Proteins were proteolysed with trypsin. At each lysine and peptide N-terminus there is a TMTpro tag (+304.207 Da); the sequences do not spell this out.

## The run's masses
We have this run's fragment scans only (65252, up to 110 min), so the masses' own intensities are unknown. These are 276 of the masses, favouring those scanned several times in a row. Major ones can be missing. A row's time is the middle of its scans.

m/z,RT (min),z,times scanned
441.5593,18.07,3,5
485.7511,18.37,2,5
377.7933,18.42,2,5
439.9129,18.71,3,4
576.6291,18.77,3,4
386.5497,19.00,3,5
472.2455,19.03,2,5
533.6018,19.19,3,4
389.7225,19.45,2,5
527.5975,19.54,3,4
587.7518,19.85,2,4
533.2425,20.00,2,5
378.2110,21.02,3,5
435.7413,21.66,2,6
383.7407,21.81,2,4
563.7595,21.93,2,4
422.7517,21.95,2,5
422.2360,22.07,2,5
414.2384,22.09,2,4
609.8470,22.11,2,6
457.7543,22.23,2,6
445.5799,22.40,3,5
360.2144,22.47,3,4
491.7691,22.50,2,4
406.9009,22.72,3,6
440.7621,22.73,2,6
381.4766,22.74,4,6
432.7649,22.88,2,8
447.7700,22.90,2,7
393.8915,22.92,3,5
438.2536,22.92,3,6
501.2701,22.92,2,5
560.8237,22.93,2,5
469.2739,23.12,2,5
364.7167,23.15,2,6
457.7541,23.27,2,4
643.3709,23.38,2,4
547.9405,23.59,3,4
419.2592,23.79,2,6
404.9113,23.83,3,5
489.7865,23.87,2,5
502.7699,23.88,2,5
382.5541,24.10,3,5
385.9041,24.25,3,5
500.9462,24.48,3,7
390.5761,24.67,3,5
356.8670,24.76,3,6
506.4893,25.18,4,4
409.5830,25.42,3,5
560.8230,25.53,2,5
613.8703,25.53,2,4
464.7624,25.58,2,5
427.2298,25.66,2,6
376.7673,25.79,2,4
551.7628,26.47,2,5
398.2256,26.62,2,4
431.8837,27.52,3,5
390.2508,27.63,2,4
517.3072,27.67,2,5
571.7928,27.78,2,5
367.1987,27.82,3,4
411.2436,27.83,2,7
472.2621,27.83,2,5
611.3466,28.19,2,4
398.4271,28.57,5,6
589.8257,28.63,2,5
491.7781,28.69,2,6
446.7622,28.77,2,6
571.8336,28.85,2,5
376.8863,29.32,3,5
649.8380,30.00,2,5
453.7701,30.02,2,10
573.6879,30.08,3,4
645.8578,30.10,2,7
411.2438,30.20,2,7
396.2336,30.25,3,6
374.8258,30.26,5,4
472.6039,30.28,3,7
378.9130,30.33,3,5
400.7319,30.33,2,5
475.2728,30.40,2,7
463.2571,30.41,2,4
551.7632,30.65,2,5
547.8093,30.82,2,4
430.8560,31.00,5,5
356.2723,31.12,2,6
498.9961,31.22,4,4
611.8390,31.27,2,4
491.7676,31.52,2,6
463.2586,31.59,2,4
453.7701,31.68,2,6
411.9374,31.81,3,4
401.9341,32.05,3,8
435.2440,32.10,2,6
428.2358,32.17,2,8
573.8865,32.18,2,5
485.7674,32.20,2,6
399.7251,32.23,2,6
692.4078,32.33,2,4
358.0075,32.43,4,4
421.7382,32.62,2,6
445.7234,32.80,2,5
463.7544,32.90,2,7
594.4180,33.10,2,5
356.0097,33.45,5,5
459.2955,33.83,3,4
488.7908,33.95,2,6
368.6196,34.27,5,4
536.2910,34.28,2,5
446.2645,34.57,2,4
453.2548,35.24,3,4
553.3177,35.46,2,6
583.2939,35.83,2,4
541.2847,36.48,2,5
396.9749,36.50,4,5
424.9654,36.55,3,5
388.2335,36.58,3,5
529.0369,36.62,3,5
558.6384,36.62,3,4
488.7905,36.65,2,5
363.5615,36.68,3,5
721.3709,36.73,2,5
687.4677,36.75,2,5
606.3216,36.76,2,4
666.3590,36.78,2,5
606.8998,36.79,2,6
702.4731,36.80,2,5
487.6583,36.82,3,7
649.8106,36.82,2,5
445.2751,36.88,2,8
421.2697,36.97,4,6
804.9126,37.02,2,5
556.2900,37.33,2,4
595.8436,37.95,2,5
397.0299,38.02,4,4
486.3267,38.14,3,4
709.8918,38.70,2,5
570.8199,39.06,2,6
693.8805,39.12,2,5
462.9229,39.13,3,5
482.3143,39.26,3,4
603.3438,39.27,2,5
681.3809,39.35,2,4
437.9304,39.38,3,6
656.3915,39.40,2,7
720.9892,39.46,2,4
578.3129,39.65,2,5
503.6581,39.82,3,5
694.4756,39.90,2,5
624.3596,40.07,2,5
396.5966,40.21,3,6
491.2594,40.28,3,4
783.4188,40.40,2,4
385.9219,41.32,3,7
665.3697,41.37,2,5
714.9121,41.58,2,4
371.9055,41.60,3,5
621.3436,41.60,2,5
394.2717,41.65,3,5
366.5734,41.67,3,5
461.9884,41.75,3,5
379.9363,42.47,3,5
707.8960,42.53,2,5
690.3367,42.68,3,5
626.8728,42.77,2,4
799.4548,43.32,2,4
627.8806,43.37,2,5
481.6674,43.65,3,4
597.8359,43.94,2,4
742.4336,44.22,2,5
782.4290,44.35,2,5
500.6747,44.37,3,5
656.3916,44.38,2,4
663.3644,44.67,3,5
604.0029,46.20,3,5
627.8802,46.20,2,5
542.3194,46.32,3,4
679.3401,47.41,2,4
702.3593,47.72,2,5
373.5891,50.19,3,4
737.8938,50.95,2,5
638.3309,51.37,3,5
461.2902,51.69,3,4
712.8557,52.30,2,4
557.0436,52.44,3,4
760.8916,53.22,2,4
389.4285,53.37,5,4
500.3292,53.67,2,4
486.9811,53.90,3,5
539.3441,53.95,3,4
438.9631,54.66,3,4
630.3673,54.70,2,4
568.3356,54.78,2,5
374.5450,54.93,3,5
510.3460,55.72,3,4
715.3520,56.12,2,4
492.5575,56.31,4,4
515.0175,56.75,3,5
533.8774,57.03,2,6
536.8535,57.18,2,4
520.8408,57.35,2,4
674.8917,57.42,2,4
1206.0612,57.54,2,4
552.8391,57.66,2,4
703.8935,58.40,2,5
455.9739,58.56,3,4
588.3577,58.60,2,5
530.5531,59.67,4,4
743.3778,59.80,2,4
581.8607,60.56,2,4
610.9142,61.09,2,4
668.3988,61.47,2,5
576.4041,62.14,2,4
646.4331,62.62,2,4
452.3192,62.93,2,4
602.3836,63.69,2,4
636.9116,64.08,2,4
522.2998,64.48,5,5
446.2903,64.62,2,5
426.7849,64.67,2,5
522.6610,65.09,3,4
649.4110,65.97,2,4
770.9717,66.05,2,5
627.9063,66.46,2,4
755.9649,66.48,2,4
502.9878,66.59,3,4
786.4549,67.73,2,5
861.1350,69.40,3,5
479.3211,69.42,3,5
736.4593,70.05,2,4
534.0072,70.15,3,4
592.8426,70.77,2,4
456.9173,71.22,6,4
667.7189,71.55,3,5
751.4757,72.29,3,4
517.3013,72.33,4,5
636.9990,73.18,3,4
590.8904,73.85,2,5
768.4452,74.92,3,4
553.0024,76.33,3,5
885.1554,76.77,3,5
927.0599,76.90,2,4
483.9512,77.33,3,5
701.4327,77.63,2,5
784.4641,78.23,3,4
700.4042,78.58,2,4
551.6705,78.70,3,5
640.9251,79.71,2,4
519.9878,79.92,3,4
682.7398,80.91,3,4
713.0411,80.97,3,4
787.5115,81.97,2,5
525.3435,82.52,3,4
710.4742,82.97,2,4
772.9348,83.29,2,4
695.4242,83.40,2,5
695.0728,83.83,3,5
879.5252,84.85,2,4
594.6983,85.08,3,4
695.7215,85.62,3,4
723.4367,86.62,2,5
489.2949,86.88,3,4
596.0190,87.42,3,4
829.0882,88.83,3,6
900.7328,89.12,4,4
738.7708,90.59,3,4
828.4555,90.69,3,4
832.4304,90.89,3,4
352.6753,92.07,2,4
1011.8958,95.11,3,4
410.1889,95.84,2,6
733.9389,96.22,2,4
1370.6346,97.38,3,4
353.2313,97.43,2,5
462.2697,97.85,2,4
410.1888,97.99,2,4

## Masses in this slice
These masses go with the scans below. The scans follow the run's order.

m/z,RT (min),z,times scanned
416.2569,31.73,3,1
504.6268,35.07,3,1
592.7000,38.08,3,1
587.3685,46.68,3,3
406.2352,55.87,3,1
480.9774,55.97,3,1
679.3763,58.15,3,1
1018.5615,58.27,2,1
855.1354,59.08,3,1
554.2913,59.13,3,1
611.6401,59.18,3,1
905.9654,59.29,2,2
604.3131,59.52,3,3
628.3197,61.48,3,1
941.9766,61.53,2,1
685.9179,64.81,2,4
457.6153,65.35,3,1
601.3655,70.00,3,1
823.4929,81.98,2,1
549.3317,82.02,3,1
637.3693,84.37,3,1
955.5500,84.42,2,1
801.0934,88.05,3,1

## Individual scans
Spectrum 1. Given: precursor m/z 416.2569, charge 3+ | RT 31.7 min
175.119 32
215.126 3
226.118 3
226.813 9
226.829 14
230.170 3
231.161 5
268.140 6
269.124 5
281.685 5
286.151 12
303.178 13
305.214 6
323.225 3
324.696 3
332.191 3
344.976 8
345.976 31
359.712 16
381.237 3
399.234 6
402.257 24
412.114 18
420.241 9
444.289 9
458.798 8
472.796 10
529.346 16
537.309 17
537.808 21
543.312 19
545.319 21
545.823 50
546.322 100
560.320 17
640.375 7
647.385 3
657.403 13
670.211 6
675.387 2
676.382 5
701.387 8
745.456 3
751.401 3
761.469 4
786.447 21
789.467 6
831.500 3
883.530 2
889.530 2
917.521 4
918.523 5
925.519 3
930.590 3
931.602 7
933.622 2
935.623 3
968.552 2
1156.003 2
Interpreted peaks: 175.119: y1, 303.178: y2, 529.346: y4, 657.403: y5, 786.447: y6, 231.161: b1++, 359.712: b3++, 831.500: b4, 472.796: b5++, 286.151: y2-NH3, 399.234: y3-NH3, 640.375: y5-NH3, 701.387: b3-NH3, 305.214: whole tag
First choice: REQIIQR
Certainty: 95%

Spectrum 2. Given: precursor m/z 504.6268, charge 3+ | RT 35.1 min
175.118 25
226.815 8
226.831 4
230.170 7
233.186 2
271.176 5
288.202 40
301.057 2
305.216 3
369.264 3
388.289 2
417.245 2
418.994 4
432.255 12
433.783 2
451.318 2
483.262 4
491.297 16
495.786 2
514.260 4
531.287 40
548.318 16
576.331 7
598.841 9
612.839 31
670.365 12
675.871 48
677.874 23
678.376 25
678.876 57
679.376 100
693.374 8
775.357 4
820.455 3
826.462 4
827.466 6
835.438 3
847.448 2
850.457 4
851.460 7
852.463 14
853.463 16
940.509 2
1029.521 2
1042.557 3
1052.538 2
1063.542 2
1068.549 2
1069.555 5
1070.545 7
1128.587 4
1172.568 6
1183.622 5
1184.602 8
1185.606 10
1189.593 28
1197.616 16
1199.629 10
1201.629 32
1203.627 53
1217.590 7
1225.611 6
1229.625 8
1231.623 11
Interpreted peaks: 175.118: y1, 288.202: y2, 417.245: y3, 531.287: y4, 775.357: y6, 369.264: b1++, 433.783: b2++, 491.297: b3++, 548.318: b4++, 612.839: b5++, 271.176: y2-NH3, 514.260: y4-NH3, 305.216: whole tag
First choice: KEDNELR
Certainty: 99%

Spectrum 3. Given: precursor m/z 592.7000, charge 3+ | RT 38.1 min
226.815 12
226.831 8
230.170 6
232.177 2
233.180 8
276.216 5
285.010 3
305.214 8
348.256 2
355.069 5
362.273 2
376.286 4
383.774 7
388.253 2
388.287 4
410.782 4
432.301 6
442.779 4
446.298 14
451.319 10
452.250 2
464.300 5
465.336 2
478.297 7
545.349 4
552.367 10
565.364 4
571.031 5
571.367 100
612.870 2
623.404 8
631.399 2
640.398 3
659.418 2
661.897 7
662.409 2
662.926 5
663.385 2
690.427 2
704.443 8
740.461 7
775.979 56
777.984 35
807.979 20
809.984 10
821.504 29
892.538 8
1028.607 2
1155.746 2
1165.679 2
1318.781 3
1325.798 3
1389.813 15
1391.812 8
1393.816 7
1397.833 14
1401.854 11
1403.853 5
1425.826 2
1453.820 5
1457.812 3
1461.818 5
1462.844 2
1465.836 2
Interpreted peaks: 451.319: y1, 552.367: y2, 623.404: y3, 821.504: y5, 892.538: y6, 662.926: y7++, 452.250: b1, 442.779: b2++, 478.297: b3++, 612.870: b6++, 663.385: b7++, 571.367: prec-CH4SO+++, 305.214: whole tag
First choice: M(+15.99)KAPTATK
Certainty: 99%

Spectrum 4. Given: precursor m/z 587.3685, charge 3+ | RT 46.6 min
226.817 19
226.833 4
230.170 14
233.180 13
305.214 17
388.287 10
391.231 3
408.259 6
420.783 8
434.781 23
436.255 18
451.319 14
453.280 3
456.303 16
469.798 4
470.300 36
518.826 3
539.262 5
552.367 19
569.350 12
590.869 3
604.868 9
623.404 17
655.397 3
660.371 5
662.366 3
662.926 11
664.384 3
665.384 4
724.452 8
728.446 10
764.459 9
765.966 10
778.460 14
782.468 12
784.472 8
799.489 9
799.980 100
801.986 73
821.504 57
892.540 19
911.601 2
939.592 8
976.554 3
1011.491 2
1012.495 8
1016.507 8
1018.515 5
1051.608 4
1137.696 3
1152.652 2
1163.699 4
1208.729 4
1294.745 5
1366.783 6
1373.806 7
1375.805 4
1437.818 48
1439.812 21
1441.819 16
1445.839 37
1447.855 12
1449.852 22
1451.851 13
Compared with scan 3, the neutral mass is about 15.99 Da lighter. Shared peaks include scan 3's y1, y2, y3, y5, y6 and y7++. Moved by the same mass, divided by the ion's charge: scan 3's b1 to 436.255, b2++ to 434.781, b3++ to 470.300, b6++ to 604.868, b7++ to 655.397.
Interpreted peaks: 451.319: y1, 552.367: y2, 623.404: y3, 724.452: y4, 821.504: y5, 892.540: y6, 662.926: y7++, 436.255: b1, 434.781: b2++, 939.592: b3, 470.300: b3++, 518.826: b4++, 1137.696: b5, 569.350: b5++, 1208.729: b6, 604.868: b6++, 655.397: b7++, 408.259: a1, 911.601: a3, 305.214: whole tag
First choice: MKAPTATK
Certainty: 99%

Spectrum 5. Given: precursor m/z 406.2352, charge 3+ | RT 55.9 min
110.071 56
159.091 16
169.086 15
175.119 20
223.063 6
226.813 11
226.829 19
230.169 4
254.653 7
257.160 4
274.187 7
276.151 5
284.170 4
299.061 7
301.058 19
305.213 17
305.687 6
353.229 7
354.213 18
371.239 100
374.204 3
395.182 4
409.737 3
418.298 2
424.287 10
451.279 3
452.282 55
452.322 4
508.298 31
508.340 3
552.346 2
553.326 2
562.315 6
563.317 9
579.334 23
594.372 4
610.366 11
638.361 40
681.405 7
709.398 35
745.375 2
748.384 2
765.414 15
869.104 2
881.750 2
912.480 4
Interpreted peaks: 175.119: y1, 274.187: y2, 371.239: y3, 508.298: y4, 254.653: y4++, 579.334: y5, 765.414: y6, 452.282: b1, 638.361: b2, 709.398: b3, 257.160: y2-NH3, 353.229: y3-H2O, 354.213: y3-NH3, 748.384: y6-NH3, 424.287: a1, 610.366: a2, 681.405: a3, 395.182: internal WAH, 110.071: immonium H, 159.091: immonium W, 305.213: whole tag
First choice: FWAHPVR
Certainty: 99%

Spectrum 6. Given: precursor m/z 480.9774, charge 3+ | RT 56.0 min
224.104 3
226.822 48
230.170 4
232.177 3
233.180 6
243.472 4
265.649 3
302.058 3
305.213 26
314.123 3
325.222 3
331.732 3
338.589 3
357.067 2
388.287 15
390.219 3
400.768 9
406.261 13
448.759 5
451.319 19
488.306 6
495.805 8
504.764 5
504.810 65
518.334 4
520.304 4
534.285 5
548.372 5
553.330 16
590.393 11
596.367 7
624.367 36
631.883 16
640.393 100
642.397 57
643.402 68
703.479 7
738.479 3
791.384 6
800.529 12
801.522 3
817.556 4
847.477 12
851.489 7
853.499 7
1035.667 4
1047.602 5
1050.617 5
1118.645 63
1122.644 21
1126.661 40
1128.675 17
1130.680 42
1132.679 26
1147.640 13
Interpreted peaks: 451.319: y1, 817.556: y4, 1035.667: y6, 518.334: y6++, 406.261: b1, 553.330: b2, 624.367: b3, 495.805: b6++, 590.393: y2-NH3, 703.479: y3-NH3, 800.529: y4-NH3, 400.768: y4-NH3++, 596.367: a3, 305.213: whole tag
First choice: TFAPLRK
Certainty: 80%
Lower-ranked matches: something unlisted - 20%

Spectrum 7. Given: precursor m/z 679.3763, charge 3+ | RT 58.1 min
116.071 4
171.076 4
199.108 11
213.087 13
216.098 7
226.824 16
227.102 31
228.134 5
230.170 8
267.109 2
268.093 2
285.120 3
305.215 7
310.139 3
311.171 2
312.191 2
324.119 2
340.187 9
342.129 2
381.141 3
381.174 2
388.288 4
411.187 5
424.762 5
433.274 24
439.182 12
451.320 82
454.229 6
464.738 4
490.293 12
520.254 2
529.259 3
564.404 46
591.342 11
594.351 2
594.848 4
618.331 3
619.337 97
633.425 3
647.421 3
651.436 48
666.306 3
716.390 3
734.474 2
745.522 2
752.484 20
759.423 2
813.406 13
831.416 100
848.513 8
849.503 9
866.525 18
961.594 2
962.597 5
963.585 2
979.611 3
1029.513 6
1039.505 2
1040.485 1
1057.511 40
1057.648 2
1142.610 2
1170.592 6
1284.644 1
Interpreted peaks: 451.320: y1, 564.404: y2, 651.436: y3, 752.484: y4, 866.525: y5, 979.611: y6, 433.274: b1, 490.293: b2, 619.337: b3, 716.390: b4, 831.416: b5, 1057.511: b7, 1170.592: b8, 1284.644: b9, 633.425: y3-H2O, 734.474: y4-H2O, 848.513: y5-H2O, 849.503: y5-NH3, 424.762: y5-H2O++, 961.594: y6-H2O, 594.351: y8-H2O++, 594.848: y8-NH3++, 813.406: b5-H2O, 1039.505: b7-H2O, 1040.485: b7-NH3, 591.342: a3, 1029.513: a7, 199.108: internal EP-CO, 213.087: internal PD, 216.098: internal NT, 227.102: internal EP, 228.134: internal LN, 310.139: internal PDP, 324.119: internal EPD-H2O, 340.187: internal PEL, 342.129: internal EPD, 439.182: internal EPDP, 454.229: internal PELN, 666.306: internal PDPELN, 305.215: whole tag
First choice: QGEPDPELNTSLK
Certainty: 99%

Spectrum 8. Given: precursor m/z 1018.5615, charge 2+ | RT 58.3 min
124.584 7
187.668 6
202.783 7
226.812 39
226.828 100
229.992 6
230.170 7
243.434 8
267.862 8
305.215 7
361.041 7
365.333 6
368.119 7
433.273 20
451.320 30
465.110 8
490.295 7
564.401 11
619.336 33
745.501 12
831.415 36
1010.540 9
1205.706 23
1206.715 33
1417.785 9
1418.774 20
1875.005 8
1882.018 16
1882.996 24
The same neutral mass as scan 7, at another charge and at about the same time. Recurring here: that scan's b1, b2, b3, b5, y1 and y2.
Interpreted peaks: 451.320: y1, 564.401: y2, 1205.706: y8, 1417.785: y10, 433.273: b1, 490.295: b2, 619.336: b3, 831.415: b5, 305.215: whole tag, 1206.715: y8 isotope
First choice: QGEPDPELNTSLK
Certainty: 99%

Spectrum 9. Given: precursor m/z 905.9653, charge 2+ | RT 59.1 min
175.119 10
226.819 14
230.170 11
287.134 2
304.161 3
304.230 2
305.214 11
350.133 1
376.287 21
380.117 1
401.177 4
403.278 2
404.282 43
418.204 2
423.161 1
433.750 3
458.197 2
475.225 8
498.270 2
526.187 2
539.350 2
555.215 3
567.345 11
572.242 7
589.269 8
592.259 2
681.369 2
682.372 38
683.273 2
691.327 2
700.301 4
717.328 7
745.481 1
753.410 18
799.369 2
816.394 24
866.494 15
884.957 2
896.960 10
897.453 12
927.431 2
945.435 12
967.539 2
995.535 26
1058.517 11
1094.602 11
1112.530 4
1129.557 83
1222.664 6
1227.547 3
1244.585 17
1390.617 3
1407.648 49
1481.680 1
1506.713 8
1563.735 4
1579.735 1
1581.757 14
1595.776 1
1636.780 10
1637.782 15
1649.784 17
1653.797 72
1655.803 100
Interpreted peaks: 175.119: y1, 304.161: y2, 418.204: y3, 475.225: y4, 589.269: y5, 717.328: y6, 816.394: y7, 945.435: y8, 1058.517: y9, 1129.557: y10, 1244.585: y11, 1407.648: y12, 404.282: b1, 567.345: b2, 682.372: b3, 753.410: b4, 866.494: b5, 995.535: b6, 1094.602: b7, 1222.664: b8, 287.134: y2-NH3, 401.177: y3-NH3, 458.197: y4-NH3, 572.242: y5-NH3, 700.301: y6-NH3, 799.369: y7-NH3, 927.431: y8-H2O, 1112.530: y10-NH3, 1227.547: y11-NH3, 1390.617: y12-NH3, 376.287: a1, 539.350: a2, 967.539: a6, 896.960: prec-H2O++, 897.453: prec-NH3++, 350.133: internal YDA, 305.214: whole tag
First choice: VYDALEVQNGNER
Certainty: 99%

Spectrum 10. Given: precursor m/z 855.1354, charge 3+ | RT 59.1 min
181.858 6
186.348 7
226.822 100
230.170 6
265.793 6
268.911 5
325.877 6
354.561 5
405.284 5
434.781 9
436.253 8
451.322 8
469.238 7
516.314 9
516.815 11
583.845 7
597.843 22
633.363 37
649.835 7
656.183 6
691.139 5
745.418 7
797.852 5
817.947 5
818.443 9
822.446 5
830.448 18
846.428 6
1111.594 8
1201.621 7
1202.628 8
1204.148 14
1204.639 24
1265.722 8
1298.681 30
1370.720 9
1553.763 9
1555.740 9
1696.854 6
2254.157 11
Interpreted peaks: 830.448: y9, 1201.621: y13, 1298.681: y14, 649.835: y14++, 436.253: b1, 434.781: b2++, 516.314: b3++, 597.843: b4++, 1265.722: b5, 633.363: b5++, 817.947: b9++, 469.238: internal PGTNV, 516.815: b3++ isotope, 818.443: b9++ isotope, 1202.628: y13 isotope
First choice: MKYYAPGTNVGGTVVGGQR
Certainty: 90%

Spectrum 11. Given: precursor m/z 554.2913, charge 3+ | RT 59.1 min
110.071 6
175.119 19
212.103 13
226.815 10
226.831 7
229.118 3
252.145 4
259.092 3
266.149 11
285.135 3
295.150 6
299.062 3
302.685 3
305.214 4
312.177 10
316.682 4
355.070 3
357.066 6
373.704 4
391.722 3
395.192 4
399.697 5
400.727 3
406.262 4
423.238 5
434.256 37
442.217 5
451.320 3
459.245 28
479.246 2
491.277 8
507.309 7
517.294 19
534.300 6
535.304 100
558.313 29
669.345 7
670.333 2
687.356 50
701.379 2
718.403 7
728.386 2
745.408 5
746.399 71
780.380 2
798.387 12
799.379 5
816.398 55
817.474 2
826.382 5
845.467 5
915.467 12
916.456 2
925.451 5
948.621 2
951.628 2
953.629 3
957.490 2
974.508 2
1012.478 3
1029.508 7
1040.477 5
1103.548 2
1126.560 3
Interpreted peaks: 175.119: y1, 312.177: y2, 459.245: y3, 558.313: y4, 687.356: y5, 816.398: y6, 915.467: y7, 1029.508: y8, 1126.560: y9, 434.256: b1, 535.304: b2, 746.399: b4, 845.467: b5, 974.508: b6, 1103.548: b7, 295.150: y2-NH3, 442.217: y3-NH3, 669.345: y5-H2O, 670.333: y5-NH3, 798.387: y6-H2O, 799.379: y6-NH3, 399.697: y6-H2O++, 1012.478: y8-NH3, 517.294: b2-H2O, 728.386: b4-H2O, 957.490: b6-NH3, 406.262: a1, 507.309: a2, 718.403: a4, 817.474: a5, 212.103: internal PN, 229.118: internal VE, 259.092: internal EE, 285.135: internal FH, 110.071: immonium H, 305.214: whole tag
First choice: ETPNVEEVFHR
Certainty: 99%

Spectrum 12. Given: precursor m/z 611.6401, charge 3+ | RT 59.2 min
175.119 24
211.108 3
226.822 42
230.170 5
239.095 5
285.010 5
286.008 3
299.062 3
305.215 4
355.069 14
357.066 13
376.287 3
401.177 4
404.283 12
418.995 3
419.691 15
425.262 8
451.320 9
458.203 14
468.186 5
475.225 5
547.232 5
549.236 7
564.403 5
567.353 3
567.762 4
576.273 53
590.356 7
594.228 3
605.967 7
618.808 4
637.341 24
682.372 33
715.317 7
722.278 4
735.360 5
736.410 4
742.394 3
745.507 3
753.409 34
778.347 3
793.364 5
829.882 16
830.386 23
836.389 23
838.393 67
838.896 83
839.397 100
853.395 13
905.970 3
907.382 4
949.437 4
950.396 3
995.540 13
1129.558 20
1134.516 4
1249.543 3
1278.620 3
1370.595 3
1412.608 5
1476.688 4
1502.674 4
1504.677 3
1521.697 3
Compared with scan 9, the neutral mass is about 21.98 Da heavier. Recurring here: scan 9's b1, b2, b3, b4, b6 and y1.
Interpreted peaks: 175.119: y1, 419.691: y7++, 576.273: y10++, 715.317: y12++, 404.283: b1, 567.353: b2, 682.372: b3, 753.409: b4, 995.540: b6, 594.228: y5-NH3, 722.278: y6-NH3, 950.396: y8-NH3, 1134.516: y10-NH3, 567.762: y10-NH3++, 1249.543: y11-NH3, 1412.608: y12-NH3, 376.287: a1, 605.967: prec-NH3+++, 305.215: whole tag
First choice: VYDALEVQNGNER + a sodium ion in place of a proton (+21.982 Da) (site open)
Certainty: 90%

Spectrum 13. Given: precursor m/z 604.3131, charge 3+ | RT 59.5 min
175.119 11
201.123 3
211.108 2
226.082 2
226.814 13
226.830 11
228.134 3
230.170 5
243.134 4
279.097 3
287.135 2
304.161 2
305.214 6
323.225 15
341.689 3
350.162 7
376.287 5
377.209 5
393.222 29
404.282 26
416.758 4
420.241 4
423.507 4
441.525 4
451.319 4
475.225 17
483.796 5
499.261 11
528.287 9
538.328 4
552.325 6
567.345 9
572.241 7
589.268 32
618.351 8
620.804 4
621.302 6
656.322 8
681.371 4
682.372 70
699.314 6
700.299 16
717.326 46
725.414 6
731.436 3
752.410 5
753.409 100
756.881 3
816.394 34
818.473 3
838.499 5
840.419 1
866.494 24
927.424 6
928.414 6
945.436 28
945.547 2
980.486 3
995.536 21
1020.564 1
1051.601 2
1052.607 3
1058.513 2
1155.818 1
The same neutral mass as scan 9, in a different charge state and at about the same time. Shared peaks include that scan's y1, y2, y4, y5, y6, y7, y8 and y9.
Interpreted peaks: 175.119: y1, 304.161: y2, 475.225: y4, 589.268: y5, 717.326: y6, 816.394: y7, 945.436: y8, 1058.513: y9, 404.282: b1, 567.345: b2, 682.372: b3, 753.409: b4, 866.494: b5, 995.536: b6, 287.135: y2-NH3, 572.241: y5-NH3, 699.314: y6-H2O, 700.299: y6-NH3, 350.162: y6-H2O++, 927.424: y8-H2O, 928.414: y8-NH3, 376.287: a1, 725.414: a4, 838.499: a5, 228.134: internal VQ, 243.134: internal LE, 279.097: internal YD, 305.214: whole tag
First choice: VYDALEVQNGNER
Certainty: 99%

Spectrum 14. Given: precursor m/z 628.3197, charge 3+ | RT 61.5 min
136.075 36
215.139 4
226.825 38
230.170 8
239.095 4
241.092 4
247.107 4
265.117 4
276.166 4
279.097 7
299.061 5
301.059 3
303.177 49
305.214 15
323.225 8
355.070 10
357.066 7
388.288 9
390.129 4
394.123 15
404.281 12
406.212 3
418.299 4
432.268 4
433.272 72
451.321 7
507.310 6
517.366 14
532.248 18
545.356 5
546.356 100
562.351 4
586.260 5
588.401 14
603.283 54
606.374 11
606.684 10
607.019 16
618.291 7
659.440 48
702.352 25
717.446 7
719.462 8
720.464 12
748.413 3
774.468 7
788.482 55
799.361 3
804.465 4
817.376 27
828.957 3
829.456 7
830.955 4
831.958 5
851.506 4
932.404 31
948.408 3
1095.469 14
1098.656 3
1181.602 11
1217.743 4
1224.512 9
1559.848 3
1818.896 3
Interpreted peaks: 303.177: y2, 532.248: y4, 603.283: y5, 702.352: y6, 817.376: y7, 932.404: y8, 1095.469: y9, 1224.512: y10, 433.272: b1, 546.356: b2, 659.440: b3, 788.482: b4, 1181.602: b7, 586.260: y5-NH3, 799.361: y7-H2O, 279.097: internal YD, 394.123: internal YDD, 136.075: immonium Y, 305.214: whole tag
First choice: QLLEYDDVANDQR
Certainty: 99%

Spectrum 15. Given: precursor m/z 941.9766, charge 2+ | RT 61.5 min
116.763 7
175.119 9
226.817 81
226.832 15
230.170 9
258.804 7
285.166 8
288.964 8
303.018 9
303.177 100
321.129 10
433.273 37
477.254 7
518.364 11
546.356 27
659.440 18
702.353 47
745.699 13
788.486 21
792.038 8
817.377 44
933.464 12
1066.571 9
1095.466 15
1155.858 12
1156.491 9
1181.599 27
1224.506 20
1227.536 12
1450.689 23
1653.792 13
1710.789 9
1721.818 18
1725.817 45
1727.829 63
The same neutral mass as scan 14, at another charge and at about the same time. The peaks in common include that scan's b3, b4, b7, y2, y6, y7, y9 and y10.
Interpreted peaks: 175.119: y1, 303.177: y2, 702.353: y6, 817.377: y7, 1095.466: y9, 1224.506: y10, 1450.689: y12, 433.273: b1, 546.356: b2, 659.440: b3, 788.486: b4, 1066.571: b6, 1181.599: b7, 285.166: y2-H2O, 518.364: a2, 933.464: prec-NH3++
First choice: QLLEYDDVANDQR
Certainty: 99%

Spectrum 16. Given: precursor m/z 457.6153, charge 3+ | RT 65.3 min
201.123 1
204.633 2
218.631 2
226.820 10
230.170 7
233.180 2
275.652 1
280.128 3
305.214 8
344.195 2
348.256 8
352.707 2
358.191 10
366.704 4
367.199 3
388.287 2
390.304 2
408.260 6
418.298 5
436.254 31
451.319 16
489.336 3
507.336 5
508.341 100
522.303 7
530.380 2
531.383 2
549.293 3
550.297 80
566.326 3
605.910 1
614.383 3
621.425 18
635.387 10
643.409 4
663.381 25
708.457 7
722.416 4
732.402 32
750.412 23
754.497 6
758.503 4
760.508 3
Interpreted peaks: 451.319: y1, 508.341: y2, 621.425: y3, 708.457: y4, 436.254: b1, 550.297: b2, 663.381: b3, 750.412: b4, 732.402: b4-H2O, 408.260: a1, 522.303: a2, 635.387: a3, 722.416: a4, 201.123: internal LS, 305.214: whole tag
First choice: MNLSIGK
Certainty: 99%

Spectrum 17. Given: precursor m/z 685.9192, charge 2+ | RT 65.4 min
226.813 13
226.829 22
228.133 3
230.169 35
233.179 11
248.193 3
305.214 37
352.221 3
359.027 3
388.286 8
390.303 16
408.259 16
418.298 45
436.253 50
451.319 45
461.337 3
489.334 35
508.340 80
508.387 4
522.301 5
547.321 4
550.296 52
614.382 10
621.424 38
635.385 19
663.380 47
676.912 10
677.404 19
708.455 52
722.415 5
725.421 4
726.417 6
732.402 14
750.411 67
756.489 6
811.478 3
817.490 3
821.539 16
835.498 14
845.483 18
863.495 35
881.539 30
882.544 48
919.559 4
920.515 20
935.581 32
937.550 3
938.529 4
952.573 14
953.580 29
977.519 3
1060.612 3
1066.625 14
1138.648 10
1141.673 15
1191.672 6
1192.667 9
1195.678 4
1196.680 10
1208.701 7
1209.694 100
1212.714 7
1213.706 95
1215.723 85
Same neutral mass as scan 16, in a different charge state and at about the same time. Shared peaks include scan 16's b1, b2, b3, b4, y1, y2, y3 and y4.
Interpreted peaks: 451.319: y1, 508.340: y2, 621.424: y3, 708.455: y4, 821.539: y5, 935.581: y6, 436.253: b1, 550.296: b2, 663.380: b3, 750.411: b4, 863.495: b5, 920.515: b6, 732.402: b4-H2O, 845.483: b5-H2O, 408.259: a1, 522.301: a2, 635.385: a3, 722.415: a4, 835.498: a5, 676.912: prec-H2O++, 677.404: prec-NH3++, 228.133: internal NL, 305.214: whole tag
First choice: MNLSIGK
Certainty: 99%
Further peaks fit a co-eluting peptide: IAPGLYK, charge 2, m/z 685.44; its peaks: 489.334: b2, 614.382: y2, 756.489: b5, 881.539: y5, 919.559: b6, 952.573: y6

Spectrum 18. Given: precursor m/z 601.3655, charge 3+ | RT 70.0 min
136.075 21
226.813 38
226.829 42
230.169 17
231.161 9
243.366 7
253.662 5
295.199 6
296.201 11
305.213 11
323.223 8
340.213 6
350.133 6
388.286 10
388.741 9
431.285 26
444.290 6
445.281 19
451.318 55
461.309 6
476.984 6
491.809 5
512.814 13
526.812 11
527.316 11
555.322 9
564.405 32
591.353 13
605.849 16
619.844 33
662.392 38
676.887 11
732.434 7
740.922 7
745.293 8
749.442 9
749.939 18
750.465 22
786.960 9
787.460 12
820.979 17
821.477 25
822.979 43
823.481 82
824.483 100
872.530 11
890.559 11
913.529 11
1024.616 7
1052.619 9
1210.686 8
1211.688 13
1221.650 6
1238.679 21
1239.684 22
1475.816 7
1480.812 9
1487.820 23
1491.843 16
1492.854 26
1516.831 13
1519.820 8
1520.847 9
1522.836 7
Interpreted peaks: 451.318: y1, 564.405: y2, 750.465: y4, 913.529: y5, 461.309: b1, 231.161: b1++, 340.213: b3++, 388.741: b4++, 445.281: b5++, 1052.619: b6, 526.812: b6++, 555.322: b7++, 1238.679: b8, 619.844: b8++, 591.353: b2-NH3, 662.392: b3-NH3, 872.530: b5-NH3, 1221.650: b8-NH3, 1024.616: a6, 1210.686: a8, 350.133: internal YGE, 136.075: immonium Y, 305.213: whole tag, 527.316: b6++ isotope, 1239.684: b8 isotope
First choice: RFAPLYGELK
Certainty: 99%

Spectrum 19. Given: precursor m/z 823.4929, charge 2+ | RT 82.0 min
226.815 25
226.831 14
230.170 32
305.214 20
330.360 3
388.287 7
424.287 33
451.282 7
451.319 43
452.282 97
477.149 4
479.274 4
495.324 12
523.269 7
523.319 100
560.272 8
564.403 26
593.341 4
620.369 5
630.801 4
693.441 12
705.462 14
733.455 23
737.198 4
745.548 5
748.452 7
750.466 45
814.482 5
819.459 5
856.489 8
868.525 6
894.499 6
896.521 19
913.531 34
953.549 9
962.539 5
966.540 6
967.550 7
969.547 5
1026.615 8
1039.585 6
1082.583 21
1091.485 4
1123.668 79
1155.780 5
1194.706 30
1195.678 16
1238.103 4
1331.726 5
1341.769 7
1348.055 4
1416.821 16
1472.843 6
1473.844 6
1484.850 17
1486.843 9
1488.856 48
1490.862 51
Against scan 18, this peptide measures about 156.10 Da lighter. Recurring here: scan 18's y1, y2, y4 and y5. Shifted by that mass: that scan's b6 to 896.521 (b5 here), b8 to 1082.583 (b7 here).
Interpreted peaks: 451.319: y1, 564.403: y2, 693.441: y3, 750.466: y4, 913.531: y5, 1026.615: y6, 1123.668: y7, 1194.706: y8, 452.282: b1, 523.319: b2, 620.369: b3, 733.455: b4, 896.521: b5, 953.549: b6, 1082.583: b7, 424.287: a1, 495.324: a2, 705.462: a4, 868.525: a5, 814.482: prec-H2O++, 560.272: internal PLYGE, 305.214: whole tag
First choice: FAPLYGELK
Certainty: 99%

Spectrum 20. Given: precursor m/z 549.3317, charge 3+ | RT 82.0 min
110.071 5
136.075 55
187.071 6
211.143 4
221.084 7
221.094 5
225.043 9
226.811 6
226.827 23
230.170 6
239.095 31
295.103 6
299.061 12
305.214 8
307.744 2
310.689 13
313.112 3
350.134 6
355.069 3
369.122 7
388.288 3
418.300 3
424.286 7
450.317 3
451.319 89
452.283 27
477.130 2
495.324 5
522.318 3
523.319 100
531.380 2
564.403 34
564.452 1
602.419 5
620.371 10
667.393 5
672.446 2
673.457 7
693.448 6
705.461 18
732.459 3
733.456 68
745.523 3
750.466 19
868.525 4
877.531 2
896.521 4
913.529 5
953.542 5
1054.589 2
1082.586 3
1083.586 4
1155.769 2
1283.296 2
Same neutral mass as scan 19, at another charge and at about the same time. Shared peaks include that scan's b5, b6, b7, y1, y2, y3, y4 and y5.
Interpreted peaks: 451.319: y1, 564.403: y2, 693.448: y3, 750.466: y4, 913.529: y5, 452.283: b1, 523.319: b2, 620.371: b3, 733.456: b4, 896.521: b5, 953.542: b6, 1082.586: b7, 732.459: y4-H2O, 424.286: a1, 495.324: a2, 705.461: a4, 868.525: a5, 1054.589: a7, 187.071: internal GE, 211.143: internal PL, 221.094: internal YG, 350.134: internal YGE, 136.075: immonium Y, 305.214: whole tag, 1083.586: b7 isotope
First choice: FAPLYGELK
Certainty: 99%

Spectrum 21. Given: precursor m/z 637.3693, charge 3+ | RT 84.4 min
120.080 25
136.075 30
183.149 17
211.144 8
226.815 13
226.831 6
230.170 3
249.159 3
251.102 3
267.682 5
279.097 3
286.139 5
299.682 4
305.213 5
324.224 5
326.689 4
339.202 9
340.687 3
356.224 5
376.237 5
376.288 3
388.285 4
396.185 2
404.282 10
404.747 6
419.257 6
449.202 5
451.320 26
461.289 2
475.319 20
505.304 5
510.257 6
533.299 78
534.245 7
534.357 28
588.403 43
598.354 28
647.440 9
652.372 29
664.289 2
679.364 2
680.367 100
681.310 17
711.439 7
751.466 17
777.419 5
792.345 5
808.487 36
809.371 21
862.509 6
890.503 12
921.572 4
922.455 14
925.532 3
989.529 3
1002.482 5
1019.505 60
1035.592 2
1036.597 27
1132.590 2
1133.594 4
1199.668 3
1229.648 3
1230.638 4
Interpreted peaks: 451.320: y1, 598.354: y2, 299.682: y2++, 711.439: y3, 356.224: y3++, 989.529: y5, 404.282: b1, 475.319: b2, 588.403: b3, 751.466: b4, 808.487: b5, 921.572: b6, 1036.597: b7, 1199.668: b8, 534.357: y2-CH4SO, 267.682: y2-CH4SO++, 647.440: y3-CH4SO, 324.224: y3-CH4SO++, 925.532: y5-CH4SO, 376.288: a1, 286.139: internal GID, 449.202: internal YGID, 136.075: immonium Y, 305.213: whole tag
First choice: VALYGIDYLM(+15.99)K
Certainty: 99%
Further peaks fit a co-eluting peptide: GGNFPLPLQFNNMR, charge 3, m/z 637.01; its peaks: 419.257: b2, 533.299: b3, 534.245: y4, 680.367: b4, 681.310: y5, 777.419: b5, 809.371: y6, 890.503: b6, 922.455: y7, 1019.505: y8, 1132.590: y9, 1229.648: y10

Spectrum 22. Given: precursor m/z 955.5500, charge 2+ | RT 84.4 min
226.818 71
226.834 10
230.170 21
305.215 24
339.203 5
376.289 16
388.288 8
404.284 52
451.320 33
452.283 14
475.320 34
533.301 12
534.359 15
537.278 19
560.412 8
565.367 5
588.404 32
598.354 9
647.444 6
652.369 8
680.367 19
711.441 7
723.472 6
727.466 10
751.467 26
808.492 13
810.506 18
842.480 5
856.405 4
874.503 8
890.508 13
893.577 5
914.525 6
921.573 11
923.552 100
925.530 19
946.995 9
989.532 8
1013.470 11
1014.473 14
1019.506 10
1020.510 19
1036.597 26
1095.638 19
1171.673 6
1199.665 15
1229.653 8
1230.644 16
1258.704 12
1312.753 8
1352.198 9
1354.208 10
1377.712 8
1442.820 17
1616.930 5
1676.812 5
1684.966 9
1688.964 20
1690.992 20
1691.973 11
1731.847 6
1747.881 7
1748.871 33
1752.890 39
Same neutral mass as scan 21, in a different charge state and at about the same time. Recurring here: scan 21's b5, b6, b7, b8, y1, y2, y3 and y5.
Interpreted peaks: 451.320: y1, 598.354: y2, 711.441: y3, 874.503: y4, 989.532: y5, 404.284: b1, 475.320: b2, 588.404: b3, 751.467: b4, 808.492: b5, 921.573: b6, 1036.597: b7, 1199.665: b8, 1312.753: b9, 534.359: y2-CH4SO, 647.444: y3-CH4SO, 810.506: y4-CH4SO, 925.530: y5-CH4SO, 1095.638: y7-CH4SO, 1258.704: y8-CH4SO, 1442.820: y10-CH4SO, 376.289: a1, 560.412: a3, 723.472: a4, 893.577: a6, 1171.673: a8, 923.552: prec-CH4SO++, 305.215: whole tag
First choice: VALYGIDYLM(+15.99)K
Certainty: 99%
Further peaks fit a co-eluting peptide: GGNFPLPLQFNNMR, charge 2, m/z 955.01; its peaks: 533.301: b3, 680.367: b4, 890.508: b6, 1019.506: y8, 1229.653: y10

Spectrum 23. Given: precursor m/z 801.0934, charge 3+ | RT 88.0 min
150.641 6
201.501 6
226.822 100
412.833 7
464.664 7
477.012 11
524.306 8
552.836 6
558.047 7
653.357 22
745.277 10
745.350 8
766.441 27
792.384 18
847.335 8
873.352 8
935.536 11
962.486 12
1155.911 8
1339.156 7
Interpreted peaks: 792.384: y7, 962.486: y9, 653.357: b3, 766.441: b4
First choice: SFNIPALTGAYGIIENSSSR
Certainty: 60%
Lower-ranked matches: something unlisted - 40%

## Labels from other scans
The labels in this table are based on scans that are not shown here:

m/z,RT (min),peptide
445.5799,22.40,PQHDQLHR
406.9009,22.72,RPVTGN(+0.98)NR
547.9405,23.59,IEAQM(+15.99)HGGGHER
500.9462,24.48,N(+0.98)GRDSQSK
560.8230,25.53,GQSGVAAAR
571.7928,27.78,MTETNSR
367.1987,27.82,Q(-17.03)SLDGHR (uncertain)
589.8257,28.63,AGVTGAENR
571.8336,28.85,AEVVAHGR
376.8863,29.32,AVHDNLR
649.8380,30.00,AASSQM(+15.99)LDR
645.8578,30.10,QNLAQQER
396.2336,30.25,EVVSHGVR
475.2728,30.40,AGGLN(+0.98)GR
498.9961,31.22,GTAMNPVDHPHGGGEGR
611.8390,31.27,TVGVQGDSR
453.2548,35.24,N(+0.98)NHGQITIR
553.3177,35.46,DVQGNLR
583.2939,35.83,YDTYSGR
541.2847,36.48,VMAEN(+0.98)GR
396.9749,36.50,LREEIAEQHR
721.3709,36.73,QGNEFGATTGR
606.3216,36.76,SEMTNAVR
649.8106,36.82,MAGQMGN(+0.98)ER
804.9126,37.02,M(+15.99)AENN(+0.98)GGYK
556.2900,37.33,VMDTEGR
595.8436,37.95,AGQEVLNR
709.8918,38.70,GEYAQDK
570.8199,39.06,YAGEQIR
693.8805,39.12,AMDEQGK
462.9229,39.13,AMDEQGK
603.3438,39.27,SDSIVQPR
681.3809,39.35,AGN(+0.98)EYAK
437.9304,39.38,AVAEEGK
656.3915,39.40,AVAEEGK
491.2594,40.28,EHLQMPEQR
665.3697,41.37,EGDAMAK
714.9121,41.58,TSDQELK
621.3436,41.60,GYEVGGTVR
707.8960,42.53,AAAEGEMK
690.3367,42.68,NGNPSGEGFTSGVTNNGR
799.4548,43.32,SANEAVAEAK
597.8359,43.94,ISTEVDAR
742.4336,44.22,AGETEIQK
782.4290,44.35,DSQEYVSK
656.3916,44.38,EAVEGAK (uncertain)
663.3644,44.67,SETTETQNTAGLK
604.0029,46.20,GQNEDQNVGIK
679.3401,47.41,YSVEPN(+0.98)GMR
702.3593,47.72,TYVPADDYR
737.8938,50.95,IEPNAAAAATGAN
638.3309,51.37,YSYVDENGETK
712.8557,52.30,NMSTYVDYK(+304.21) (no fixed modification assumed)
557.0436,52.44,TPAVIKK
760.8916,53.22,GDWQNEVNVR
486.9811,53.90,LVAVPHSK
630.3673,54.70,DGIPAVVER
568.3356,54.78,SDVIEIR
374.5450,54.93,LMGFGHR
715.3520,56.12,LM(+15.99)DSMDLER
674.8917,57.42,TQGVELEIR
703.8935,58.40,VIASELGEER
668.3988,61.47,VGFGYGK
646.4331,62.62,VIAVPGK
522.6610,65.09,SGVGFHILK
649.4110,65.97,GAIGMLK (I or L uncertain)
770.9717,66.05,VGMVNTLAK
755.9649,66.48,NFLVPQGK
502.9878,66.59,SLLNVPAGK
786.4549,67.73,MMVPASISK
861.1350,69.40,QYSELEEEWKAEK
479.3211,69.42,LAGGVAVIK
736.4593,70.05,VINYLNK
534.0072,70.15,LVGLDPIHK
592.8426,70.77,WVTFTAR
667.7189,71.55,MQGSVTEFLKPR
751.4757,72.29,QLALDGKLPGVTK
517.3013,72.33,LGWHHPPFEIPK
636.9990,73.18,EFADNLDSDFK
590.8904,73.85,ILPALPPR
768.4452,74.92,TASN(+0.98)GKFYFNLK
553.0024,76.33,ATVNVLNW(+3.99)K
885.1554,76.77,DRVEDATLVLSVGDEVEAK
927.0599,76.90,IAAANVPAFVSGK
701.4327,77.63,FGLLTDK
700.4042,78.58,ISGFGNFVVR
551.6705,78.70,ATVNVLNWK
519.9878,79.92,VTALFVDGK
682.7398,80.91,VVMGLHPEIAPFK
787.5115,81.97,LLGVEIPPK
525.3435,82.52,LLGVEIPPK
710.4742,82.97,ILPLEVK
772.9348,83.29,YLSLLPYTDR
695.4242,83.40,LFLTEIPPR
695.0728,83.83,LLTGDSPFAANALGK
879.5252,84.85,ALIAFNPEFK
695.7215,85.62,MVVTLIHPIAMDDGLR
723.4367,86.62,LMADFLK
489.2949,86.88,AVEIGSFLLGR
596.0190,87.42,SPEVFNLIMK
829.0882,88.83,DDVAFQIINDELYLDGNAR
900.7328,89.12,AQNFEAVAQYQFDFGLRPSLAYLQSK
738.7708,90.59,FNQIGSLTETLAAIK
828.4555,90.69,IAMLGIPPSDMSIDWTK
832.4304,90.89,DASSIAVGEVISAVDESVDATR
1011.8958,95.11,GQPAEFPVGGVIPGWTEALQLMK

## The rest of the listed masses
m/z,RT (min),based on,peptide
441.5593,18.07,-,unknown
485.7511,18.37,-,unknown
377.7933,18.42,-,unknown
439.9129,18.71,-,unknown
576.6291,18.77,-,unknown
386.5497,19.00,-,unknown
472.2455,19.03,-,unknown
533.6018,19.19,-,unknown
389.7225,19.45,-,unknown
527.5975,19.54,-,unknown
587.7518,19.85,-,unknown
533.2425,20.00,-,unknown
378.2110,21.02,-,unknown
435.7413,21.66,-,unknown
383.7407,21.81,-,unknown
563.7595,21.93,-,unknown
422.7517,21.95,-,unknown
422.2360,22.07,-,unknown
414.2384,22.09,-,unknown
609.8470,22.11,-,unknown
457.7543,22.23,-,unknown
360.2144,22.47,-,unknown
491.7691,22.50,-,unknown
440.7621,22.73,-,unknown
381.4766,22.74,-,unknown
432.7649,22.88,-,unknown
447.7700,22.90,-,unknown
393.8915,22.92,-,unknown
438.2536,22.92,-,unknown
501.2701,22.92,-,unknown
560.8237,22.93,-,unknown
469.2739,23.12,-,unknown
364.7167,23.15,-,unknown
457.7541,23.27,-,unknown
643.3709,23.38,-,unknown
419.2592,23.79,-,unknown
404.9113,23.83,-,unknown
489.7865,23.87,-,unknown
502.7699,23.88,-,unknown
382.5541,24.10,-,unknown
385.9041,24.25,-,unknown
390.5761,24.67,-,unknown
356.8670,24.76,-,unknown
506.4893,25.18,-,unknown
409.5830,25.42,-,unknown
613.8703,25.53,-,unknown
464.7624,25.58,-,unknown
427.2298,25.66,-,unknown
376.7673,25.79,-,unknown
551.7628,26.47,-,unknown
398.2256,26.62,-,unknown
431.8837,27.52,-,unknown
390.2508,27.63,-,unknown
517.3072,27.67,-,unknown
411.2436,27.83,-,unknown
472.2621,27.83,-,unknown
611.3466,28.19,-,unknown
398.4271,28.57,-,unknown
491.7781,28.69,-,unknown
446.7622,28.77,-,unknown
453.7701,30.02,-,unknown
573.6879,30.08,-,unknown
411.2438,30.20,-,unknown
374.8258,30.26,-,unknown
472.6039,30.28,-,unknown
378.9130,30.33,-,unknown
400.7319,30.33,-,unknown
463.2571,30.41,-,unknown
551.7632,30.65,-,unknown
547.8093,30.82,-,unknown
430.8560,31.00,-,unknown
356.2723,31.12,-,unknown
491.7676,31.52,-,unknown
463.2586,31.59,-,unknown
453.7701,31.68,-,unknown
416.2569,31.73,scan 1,REQIIQR
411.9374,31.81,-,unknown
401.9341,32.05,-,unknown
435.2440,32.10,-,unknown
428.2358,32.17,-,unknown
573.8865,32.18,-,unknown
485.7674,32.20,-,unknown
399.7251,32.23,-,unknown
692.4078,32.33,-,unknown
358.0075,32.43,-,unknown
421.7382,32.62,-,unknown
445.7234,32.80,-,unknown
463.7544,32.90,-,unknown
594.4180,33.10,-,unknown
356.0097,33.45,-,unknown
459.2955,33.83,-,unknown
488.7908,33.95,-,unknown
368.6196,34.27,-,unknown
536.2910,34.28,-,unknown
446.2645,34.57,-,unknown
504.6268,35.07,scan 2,KEDNELR
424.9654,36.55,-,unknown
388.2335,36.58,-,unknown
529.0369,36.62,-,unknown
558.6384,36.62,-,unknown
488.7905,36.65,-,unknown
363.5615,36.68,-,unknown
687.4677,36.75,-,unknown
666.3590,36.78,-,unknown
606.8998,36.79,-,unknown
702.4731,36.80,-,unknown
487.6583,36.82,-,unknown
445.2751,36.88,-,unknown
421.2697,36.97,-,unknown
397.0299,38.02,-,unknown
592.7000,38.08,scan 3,M(+15.99)KAPTATK
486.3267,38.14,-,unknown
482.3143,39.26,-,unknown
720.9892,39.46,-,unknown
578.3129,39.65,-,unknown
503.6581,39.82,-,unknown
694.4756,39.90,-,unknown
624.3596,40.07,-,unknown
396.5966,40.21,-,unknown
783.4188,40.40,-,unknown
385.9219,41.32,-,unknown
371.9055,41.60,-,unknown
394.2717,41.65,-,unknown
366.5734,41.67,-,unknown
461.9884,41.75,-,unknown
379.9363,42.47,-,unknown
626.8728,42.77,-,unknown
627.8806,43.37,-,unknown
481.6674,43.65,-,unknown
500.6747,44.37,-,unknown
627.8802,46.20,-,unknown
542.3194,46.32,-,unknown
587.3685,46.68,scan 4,MKAPTATK
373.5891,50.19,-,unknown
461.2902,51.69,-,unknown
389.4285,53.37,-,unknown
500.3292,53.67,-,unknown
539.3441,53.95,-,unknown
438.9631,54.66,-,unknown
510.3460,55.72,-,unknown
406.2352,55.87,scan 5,FWAHPVR
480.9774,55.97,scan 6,TFAPLRK (uncertain)
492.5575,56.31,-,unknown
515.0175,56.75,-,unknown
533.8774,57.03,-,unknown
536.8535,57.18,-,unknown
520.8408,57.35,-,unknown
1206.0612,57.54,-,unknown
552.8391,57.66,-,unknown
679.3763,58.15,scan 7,QGEPDPELNTSLK
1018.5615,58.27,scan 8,QGEPDPELNTSLK
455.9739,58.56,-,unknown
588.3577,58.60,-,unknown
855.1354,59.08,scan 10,MKYYAPGTNVGGTVVGGQR
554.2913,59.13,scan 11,ETPNVEEVFHR
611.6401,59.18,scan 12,"VYDALEVQNGNER and a sodium ion in place of a proton (+21.982 Da), position not fixed by the fragments"
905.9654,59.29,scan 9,VYDALEVQNGNER
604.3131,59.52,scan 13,VYDALEVQNGNER
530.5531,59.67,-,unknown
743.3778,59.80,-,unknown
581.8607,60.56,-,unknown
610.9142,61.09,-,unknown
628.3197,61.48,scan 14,QLLEYDDVANDQR
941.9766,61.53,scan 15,QLLEYDDVANDQR
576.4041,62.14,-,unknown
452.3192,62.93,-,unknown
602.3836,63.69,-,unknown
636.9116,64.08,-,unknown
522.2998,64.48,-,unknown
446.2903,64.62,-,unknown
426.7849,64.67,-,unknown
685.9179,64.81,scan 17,MNLSIGK
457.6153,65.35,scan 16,MNLSIGK
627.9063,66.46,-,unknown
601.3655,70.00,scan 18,RFAPLYGELK
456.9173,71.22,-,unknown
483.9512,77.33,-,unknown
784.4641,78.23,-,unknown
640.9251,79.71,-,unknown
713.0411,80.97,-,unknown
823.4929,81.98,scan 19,FAPLYGELK
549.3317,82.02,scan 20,FAPLYGELK
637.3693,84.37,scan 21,VALYGIDYLM(+15.99)K
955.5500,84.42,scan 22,VALYGIDYLM(+15.99)K
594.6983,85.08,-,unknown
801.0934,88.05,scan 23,SFNIPALTGAYGIIENSSSR (uncertain)
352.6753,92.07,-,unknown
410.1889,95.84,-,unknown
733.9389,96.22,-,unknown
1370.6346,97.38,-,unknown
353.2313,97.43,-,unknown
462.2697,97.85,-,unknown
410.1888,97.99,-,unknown